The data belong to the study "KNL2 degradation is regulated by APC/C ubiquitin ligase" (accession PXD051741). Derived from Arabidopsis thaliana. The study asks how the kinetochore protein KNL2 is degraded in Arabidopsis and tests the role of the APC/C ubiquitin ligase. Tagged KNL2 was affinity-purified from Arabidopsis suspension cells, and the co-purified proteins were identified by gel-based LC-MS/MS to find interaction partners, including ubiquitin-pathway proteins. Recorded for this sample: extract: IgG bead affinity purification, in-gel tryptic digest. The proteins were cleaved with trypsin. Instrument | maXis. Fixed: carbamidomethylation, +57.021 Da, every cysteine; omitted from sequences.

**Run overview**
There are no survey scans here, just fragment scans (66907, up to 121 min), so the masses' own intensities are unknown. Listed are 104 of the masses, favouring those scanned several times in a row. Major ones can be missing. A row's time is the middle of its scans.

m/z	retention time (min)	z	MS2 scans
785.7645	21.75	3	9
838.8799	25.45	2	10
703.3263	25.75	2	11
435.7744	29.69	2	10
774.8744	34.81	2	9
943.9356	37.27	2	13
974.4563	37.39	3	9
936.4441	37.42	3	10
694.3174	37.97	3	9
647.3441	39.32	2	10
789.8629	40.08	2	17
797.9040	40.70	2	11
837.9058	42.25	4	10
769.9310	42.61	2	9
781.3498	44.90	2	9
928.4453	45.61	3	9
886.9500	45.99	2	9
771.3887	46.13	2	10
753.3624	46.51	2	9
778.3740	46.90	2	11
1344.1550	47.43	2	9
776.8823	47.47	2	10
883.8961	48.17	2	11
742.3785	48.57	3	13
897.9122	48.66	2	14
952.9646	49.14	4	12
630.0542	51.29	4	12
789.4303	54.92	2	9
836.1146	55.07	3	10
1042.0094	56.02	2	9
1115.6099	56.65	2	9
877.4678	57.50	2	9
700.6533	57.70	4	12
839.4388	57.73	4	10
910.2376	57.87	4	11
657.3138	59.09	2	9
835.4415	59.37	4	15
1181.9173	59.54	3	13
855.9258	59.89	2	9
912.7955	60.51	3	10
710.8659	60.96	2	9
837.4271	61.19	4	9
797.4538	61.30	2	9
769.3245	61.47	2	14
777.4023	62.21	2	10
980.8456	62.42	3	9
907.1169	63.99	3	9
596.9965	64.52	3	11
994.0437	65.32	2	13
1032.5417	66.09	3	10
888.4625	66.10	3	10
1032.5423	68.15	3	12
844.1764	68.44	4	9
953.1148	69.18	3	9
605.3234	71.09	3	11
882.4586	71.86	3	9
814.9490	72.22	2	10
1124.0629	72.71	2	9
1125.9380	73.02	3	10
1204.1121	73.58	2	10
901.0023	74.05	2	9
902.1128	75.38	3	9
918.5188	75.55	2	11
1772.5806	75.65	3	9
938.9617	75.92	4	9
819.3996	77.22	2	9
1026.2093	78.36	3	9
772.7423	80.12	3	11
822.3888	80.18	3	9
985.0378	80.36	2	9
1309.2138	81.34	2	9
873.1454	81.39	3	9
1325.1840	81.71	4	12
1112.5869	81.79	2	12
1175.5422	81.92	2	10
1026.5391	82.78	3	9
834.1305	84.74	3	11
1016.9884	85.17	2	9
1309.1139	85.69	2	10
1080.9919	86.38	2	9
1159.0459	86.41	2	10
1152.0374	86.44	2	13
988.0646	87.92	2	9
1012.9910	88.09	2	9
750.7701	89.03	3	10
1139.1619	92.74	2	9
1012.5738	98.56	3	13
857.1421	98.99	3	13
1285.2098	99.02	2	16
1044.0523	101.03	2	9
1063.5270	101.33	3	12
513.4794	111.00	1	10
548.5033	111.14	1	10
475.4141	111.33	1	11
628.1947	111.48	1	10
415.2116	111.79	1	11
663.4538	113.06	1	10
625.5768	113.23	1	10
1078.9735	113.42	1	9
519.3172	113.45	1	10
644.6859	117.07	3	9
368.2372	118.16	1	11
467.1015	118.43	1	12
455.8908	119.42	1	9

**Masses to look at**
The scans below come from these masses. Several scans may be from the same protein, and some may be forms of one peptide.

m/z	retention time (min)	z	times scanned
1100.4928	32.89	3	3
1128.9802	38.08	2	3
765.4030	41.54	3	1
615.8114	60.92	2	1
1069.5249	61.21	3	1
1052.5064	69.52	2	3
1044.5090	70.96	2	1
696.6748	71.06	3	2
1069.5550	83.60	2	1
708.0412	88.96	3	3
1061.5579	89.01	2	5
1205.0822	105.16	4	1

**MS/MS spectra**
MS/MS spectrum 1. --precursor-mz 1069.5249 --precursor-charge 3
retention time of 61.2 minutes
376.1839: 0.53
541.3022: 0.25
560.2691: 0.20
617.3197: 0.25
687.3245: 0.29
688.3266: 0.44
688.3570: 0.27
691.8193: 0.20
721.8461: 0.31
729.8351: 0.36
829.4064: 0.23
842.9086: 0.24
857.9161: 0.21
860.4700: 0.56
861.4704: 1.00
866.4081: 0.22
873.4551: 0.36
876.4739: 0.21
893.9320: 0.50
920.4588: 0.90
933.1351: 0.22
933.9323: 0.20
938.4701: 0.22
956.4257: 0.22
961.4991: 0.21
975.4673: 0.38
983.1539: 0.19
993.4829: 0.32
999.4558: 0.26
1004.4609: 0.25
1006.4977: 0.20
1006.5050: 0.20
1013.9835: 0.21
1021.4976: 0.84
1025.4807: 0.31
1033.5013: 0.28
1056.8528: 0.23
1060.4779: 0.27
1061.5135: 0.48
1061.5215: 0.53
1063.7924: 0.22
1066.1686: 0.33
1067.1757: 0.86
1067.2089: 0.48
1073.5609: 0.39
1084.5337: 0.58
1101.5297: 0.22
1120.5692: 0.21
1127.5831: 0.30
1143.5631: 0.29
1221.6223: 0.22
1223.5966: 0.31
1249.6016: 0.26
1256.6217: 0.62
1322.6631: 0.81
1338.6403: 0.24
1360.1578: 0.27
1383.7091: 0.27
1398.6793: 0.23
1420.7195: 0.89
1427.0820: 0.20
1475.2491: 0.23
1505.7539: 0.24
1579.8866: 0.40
Matched peaks:
376.1839: y3
688.3570: y6
920.4588: y8
1021.4976: y9
1120.5692: y10
1221.6223: y11
1322.6631: y12
829.4064: b14++
857.9161: b15++
993.4829: b18++
1004.4609: y9-NH3
1084.5337: b20-H2O++
Interpretation: FYQDSSFLTRPDVTGAVTTVTTMQAINDK (confidence 90%)

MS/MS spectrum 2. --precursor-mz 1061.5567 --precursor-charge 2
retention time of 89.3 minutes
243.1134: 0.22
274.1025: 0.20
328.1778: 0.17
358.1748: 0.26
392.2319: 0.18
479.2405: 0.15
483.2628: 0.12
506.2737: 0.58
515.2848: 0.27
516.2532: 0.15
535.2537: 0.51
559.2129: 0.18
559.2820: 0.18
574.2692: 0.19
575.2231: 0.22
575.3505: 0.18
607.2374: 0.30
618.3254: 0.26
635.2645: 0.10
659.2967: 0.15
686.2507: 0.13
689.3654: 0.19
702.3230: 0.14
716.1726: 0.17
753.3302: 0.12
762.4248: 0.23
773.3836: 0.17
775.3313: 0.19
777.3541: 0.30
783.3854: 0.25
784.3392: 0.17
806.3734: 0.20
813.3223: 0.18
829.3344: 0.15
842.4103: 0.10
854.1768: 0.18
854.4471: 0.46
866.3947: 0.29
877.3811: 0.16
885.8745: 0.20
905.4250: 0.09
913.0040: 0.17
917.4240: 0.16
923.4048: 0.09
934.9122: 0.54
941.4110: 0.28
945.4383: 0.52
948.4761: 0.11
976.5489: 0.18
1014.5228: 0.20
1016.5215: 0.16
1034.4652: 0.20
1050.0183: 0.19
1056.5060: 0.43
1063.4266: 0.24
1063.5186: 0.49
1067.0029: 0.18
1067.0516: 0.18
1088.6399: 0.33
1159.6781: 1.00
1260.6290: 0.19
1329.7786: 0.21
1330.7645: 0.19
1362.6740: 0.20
Matched peaks:
535.2537: y5
1088.6399: y10
1159.6781: y11
1329.7786: y13
575.2231: b6
1034.4652: b11
1260.6290: b13
775.3313: b8-H2O
945.4383: b10-H2O
274.1025: internal SAD
Interpretation: SVSADDFAGIALLTLIGAEMK (confidence 90%)

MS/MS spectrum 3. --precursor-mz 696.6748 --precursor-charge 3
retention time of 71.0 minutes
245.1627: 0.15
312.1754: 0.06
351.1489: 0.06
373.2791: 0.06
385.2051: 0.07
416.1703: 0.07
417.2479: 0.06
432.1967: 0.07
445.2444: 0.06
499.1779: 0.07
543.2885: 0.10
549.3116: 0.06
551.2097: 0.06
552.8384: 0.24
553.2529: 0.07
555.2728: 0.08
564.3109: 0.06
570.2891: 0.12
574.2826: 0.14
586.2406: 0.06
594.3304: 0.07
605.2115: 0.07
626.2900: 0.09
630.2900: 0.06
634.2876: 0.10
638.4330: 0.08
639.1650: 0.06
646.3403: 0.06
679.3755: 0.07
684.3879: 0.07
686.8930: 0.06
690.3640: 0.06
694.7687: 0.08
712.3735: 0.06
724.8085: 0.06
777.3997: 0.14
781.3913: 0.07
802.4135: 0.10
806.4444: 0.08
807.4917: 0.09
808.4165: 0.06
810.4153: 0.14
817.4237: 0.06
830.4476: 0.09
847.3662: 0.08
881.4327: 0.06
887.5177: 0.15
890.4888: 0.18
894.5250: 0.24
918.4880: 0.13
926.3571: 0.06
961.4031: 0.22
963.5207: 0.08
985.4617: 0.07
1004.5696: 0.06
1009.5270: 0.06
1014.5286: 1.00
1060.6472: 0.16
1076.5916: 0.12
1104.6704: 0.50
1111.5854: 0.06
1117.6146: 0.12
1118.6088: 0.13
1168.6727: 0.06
Matched peaks:
570.2891: y4
830.4476: y6
1014.5286: y8
564.3109: y9++
432.1967: b4
847.3662: b8
961.4031: b9
712.3735: y12-NH3++
445.2444: internal IPSF
Interpretation: MNSVESAQNIPSFLEFFK (confidence 90%)

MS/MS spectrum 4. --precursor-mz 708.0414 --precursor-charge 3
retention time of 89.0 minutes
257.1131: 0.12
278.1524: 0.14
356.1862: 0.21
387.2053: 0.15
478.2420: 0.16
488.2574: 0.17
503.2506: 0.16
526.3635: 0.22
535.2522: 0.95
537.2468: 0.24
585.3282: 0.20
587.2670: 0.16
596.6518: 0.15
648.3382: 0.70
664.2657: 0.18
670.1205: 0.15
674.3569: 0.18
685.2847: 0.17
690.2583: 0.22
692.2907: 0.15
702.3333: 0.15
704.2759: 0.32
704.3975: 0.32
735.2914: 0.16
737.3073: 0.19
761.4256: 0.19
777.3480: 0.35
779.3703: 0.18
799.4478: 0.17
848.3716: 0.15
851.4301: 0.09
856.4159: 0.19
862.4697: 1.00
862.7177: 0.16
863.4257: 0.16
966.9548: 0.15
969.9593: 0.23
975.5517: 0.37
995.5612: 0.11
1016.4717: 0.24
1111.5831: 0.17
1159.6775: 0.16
Matched peaks:
278.1524: y2
535.2522: y5
648.3382: y6
761.4256: y7
862.4697: y8
975.5517: y9
1159.6775: y11
1016.4717: b11-H2O
Interpretation: SVSADDFAGIALLTLIGAEMK (confidence 90%)

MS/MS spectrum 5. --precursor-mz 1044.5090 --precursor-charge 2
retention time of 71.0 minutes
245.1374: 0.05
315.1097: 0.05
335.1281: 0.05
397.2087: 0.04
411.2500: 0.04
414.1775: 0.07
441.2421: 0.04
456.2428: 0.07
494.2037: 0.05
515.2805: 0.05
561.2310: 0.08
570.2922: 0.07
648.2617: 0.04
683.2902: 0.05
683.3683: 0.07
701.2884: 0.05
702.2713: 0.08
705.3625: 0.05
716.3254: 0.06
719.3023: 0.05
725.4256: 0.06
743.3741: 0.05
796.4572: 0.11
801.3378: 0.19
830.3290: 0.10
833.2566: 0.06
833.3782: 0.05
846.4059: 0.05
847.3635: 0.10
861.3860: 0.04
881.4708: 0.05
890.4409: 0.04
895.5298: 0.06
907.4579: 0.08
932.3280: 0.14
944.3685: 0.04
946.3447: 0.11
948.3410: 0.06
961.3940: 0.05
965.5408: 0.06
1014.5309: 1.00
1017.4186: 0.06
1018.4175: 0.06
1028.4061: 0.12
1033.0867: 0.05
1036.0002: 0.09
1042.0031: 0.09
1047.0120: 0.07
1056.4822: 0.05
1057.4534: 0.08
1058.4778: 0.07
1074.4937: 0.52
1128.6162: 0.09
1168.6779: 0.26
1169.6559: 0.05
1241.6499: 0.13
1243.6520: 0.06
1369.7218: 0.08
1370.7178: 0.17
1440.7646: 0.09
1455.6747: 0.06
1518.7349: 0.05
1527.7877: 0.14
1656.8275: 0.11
The same neutral mass as scan 3, at another charge and at about the same time. Recurring here: scan 3's b8, b9, y4 and y8.
Matched peaks:
441.2421: y3
570.2922: y4
683.3683: y5
1014.5309: y8
1241.6499: y10
1369.7218: y11
1440.7646: y12
1527.7877: y13
1656.8275: y14
561.2310: b5
648.2617: b6
719.3023: b7
847.3635: b8
961.3940: b9
1074.4937: b10
1518.7349: b14
315.1097: b3-H2O
414.1775: b4-H2O
701.2884: b7-H2O
702.2713: b7-NH3
830.3290: b8-NH3
944.3685: b9-NH3
1056.4822: b10-H2O
1057.4534: b10-NH3
1036.0002: p-NH3++
Interpretation: MNSVESAQNIPSFLEFFK (confidence 99%)

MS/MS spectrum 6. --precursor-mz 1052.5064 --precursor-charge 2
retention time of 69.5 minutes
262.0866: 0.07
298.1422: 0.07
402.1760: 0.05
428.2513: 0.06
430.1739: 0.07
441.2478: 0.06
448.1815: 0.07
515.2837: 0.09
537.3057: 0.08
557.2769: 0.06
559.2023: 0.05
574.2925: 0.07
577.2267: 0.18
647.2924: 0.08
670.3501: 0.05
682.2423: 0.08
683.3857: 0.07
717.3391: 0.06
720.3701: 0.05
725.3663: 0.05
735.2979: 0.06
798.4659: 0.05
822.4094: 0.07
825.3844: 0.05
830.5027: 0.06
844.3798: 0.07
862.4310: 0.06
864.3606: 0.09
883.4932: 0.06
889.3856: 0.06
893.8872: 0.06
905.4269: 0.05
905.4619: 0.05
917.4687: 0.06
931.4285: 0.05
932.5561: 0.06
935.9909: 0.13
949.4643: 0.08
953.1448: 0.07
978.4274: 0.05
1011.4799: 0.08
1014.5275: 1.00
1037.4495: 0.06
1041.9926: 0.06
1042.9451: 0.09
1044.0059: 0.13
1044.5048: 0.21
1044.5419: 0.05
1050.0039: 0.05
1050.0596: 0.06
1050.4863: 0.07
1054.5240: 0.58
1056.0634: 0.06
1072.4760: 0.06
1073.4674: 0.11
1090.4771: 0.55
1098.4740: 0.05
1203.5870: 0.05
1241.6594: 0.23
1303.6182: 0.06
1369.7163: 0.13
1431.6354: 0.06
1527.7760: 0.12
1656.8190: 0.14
Relative to scan 5, this peptide measures about 15.99 Da heavier. Shared peaks include that scan's y3, y8, y10, y11, y13 and y14. Moved by the same mass: scan 5's b5 to 577.2267, b7 to 735.2979, b10 to 1090.4771.
Matched peaks:
441.2478: y3
683.3857: y5
917.4687: y7
1014.5275: y8
1241.6594: y10
1369.7163: y11
1527.7760: y13
1656.8190: y14
262.0866: b2
448.1815: b4
577.2267: b5
735.2979: b7
1090.4771: b10
430.1739: b4-H2O
1072.4760: b10-H2O
1073.4674: b10-NH3
1044.0059: p-NH3++
1044.5048: p-NH3++ iso1
Interpretation: M[+15.9949]NSVESAQNIPSFLEFFK (confidence 99%)

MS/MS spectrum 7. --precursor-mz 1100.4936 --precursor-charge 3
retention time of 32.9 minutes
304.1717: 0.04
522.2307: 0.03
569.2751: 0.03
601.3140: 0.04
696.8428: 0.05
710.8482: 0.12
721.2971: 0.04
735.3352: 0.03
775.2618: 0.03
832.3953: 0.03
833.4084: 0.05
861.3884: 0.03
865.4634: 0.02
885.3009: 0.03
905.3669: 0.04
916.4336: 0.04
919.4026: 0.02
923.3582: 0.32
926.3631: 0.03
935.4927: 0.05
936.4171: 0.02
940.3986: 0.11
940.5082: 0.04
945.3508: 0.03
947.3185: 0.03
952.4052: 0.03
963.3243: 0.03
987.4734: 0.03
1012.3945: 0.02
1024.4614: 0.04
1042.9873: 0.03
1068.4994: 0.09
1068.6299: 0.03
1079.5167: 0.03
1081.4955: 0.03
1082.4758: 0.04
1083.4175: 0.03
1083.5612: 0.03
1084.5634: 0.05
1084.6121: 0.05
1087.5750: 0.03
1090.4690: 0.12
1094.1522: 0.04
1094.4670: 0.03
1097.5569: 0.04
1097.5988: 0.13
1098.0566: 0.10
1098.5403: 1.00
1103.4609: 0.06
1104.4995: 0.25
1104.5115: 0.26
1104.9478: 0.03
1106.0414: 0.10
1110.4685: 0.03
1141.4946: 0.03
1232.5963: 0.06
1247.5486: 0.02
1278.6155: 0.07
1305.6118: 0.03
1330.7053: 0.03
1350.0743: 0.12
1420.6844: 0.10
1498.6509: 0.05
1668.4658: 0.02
Matched peaks:
601.3140: y5
940.3986: y17++
1498.6509: y28++
304.1717: b2
1420.6844: b13
710.8482: b13++
1141.4946: b21++
1350.0743: b25++
1104.5115: b10-NH3
1082.4758: b20-NH3++
Interpretation: FRPPPPQGDEAEVPESDM[+15.9949]GQTSSNEPEVEK (confidence 60%) / anything else (confidence 40%)

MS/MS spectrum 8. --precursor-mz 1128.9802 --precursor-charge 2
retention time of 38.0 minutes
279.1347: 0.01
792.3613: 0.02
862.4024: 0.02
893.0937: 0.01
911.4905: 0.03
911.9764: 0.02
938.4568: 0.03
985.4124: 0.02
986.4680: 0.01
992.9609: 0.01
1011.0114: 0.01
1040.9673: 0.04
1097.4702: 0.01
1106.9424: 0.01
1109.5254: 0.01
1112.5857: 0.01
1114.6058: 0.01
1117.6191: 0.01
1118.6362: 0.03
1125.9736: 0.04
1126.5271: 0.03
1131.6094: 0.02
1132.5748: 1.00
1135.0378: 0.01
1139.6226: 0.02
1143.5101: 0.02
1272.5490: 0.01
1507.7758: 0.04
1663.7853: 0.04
Matched peaks:
1143.5101: y10
1272.5490: y11
985.4124: b8
Interpretation: YEDYTAEIETADAQESHER (confidence 60%) / anything else (confidence 40%)

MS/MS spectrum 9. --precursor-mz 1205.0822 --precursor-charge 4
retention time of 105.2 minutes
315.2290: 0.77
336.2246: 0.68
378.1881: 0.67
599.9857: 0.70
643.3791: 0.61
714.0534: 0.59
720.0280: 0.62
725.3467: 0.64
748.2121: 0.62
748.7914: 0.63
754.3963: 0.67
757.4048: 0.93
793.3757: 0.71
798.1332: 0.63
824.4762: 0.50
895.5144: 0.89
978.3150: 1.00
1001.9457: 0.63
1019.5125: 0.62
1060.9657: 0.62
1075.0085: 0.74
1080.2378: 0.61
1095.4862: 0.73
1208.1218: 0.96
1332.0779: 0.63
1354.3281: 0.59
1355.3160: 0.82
Matched peaks: no ion series assigned
Interpretation: unassigned

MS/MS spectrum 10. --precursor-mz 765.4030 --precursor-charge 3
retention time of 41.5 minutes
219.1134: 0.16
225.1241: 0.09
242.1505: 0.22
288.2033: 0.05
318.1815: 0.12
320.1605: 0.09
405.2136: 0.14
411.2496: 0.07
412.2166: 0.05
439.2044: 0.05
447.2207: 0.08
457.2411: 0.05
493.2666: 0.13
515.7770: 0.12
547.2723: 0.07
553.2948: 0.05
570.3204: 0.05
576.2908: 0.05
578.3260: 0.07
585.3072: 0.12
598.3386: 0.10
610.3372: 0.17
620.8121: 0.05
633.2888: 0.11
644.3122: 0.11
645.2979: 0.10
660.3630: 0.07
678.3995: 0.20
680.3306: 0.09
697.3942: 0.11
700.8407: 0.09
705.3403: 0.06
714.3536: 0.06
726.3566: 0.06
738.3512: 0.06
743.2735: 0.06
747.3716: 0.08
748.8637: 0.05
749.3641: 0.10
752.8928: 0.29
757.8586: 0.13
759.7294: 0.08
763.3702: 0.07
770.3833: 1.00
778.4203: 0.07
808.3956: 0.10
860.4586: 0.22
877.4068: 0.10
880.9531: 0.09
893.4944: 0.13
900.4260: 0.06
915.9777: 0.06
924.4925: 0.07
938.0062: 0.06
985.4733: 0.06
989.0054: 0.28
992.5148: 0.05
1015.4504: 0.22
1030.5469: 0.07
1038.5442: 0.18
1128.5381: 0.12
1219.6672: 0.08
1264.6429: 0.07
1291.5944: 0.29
Matched peaks:
411.2496: y3
678.3995: y6
893.4944: y8
1030.5469: y9
515.7770: y9++
697.3942: y12++
860.4586: y14++
924.4925: y15++
989.0054: y16++
1038.5442: y17++
219.1134: b2
318.1815: b3
447.2207: b4
738.3512: b6
576.2908: b9++
1264.6429: b10
915.9777: y15-NH3++
877.4068: b15-NH3++
759.7294: p-NH3+++
Interpretation: AFVEQYYHILHQSPGLVHR (confidence 90%)

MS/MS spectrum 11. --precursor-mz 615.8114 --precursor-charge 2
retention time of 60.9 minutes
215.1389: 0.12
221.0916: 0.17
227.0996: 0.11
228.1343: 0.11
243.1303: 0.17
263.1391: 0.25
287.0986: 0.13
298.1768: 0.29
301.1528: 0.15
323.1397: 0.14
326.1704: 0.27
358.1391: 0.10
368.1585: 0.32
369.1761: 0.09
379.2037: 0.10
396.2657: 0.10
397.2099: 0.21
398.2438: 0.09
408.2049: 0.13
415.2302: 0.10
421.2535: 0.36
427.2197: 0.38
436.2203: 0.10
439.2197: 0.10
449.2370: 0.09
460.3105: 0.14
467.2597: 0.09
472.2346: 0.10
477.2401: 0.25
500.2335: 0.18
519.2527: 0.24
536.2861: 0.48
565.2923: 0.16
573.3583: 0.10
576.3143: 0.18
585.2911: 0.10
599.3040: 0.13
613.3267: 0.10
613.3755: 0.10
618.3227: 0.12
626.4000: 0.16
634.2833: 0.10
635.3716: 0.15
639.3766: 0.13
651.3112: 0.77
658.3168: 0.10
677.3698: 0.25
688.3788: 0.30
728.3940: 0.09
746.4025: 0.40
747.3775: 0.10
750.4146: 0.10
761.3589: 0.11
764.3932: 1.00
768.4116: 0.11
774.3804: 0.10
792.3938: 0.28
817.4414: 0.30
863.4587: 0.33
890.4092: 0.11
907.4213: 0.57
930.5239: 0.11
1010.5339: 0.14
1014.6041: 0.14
Matched peaks:
421.2535: y3
536.2861: y4
651.3112: y5
764.3932: y6
863.4587: y7
1010.5339: y8
221.0916: b2
368.1585: b3
519.2527: y4-NH3
634.2833: y5-NH3
747.3775: y6-NH3
Interpretation: GYFVLN[+0.9840]DVFR (confidence 99%)

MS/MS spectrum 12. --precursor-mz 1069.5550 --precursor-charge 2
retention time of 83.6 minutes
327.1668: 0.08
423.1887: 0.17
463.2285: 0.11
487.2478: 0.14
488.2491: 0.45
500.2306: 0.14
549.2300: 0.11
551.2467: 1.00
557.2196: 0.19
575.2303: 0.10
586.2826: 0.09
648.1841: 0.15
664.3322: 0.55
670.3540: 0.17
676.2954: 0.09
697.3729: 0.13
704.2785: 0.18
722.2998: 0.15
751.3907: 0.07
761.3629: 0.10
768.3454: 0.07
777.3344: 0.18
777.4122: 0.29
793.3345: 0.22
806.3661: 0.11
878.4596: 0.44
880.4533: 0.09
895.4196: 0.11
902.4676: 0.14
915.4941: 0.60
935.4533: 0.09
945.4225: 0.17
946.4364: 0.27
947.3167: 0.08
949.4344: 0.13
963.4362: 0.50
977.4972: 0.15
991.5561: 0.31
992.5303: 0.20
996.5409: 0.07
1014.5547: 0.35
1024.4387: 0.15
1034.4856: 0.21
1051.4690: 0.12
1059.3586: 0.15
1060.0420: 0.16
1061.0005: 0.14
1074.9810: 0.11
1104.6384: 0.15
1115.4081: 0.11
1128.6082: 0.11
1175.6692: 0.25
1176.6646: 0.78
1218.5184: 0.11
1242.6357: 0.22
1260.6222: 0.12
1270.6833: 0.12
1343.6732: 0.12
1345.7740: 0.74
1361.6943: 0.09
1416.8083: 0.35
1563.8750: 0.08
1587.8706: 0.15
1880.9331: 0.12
Against scan 4, this peptide measures about 15.99 Da heavier. Moved by the same mass: scan 4's y5 to 551.2467, y6 to 664.3322, y7 to 777.4122, y8 to 878.4596, y9 to 991.5561.
Matched peaks:
423.1887: y3
551.2467: y5
664.3322: y6
777.4122: y7
878.4596: y8
991.5561: y9
1104.6384: y10
1175.6692: y11
1345.7740: y13
1416.8083: y14
1563.8750: y15
575.2303: b6
722.2998: b7
793.3345: b8
963.4362: b10
1034.4856: b11
1260.6222: b13
1361.6943: b14
1587.8706: b16
487.2478: y5-CH4SO
327.1668: b4-H2O
557.2196: b6-H2O
704.2785: b7-H2O
945.4225: b10-H2O
1242.6357: b13-H2O
1343.6732: b14-H2O
Interpretation: SVSADDFAGIALLTLIGAEM[+15.9949]K (confidence 99%)

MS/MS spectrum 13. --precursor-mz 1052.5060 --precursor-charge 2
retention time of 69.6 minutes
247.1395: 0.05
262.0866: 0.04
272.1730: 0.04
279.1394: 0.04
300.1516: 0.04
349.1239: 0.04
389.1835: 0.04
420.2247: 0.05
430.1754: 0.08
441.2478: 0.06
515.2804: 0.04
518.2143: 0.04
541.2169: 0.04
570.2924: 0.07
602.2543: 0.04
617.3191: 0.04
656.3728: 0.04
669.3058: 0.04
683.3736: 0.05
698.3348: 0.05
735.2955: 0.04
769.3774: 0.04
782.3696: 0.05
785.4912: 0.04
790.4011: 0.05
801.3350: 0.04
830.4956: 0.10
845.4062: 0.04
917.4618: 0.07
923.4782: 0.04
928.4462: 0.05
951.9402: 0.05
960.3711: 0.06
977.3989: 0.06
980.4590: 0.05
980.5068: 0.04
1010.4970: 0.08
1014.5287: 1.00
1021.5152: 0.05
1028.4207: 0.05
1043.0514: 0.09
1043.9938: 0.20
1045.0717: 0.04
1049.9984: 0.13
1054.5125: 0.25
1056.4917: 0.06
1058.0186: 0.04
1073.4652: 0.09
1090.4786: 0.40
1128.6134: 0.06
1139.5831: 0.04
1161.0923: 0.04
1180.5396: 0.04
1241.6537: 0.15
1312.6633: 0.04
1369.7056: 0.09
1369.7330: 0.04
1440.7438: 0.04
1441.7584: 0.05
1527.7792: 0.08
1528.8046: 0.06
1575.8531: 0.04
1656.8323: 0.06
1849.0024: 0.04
Same precursor as scan 6 and at about the same time. Recurring here: that scan's y3, y5, y7, y8, y10, y11, y13 and y14.
Matched peaks:
441.2478: y3
570.2924: y4
683.3736: y5
917.4618: y7
1014.5287: y8
1241.6537: y10
1369.7056: y11
1440.7438: y12
1527.7792: y13
1656.8323: y14
262.0866: b2
735.2955: b7
977.3989: b9
1090.4786: b10
430.1754: b4-H2O
960.3711: b9-NH3
1073.4652: b10-NH3
1043.9938: p-NH3++
1441.7584: y12 iso1
Interpretation: M[+15.9949]NSVESAQNIPSFLEFFK (confidence 99%)

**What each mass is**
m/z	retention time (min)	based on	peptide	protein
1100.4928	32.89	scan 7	FRPPPPQGDEAEVPESDM[+15.9949]GQTSSNEPEVEK (uncertain)	a variant or close relative of HOP1, if the peptide is right
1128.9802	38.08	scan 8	YEDYTAEIETADAQESHER (uncertain)	NTF2, if the peptide is right
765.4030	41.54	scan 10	AFVEQYYHILHQSPGLVHR	NTF2
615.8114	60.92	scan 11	GYFVLN[+0.9840]DVFR	NTF2
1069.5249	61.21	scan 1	FYQDSSFLTRPDVTGAVTTVTTMQAINDK	NTF2
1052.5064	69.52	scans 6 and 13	M[+15.9949]NSVESAQNIPSFLEFFK	PSD3
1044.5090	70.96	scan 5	MNSVESAQNIPSFLEFFK	PSD3
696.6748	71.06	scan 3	MNSVESAQNIPSFLEFFK	PSD3
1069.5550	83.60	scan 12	SVSADDFAGIALLTLIGAEM[+15.9949]K	PSD3
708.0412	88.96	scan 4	SVSADDFAGIALLTLIGAEMK	PSD3
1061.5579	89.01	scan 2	SVSADDFAGIALLTLIGAEMK	PSD3
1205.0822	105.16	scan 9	unlabelled	-

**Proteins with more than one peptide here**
- Scans 1, 10 and 11: 3 peptides of Nuclear transport factor 2 (NTF2, Q9FME2). These scans cover residues 18-65 and 121-130 of its 460 residues. Scan 8 may belong here too.
- Scans 2, 3, 4, 5, 6, 12 and 13: 2 peptides of Phosphatidylserine decarboxylase proenzyme 3 (PSD3, A4GNA8). These scans cover residues 46-66 and 378-395 of its 635 residues.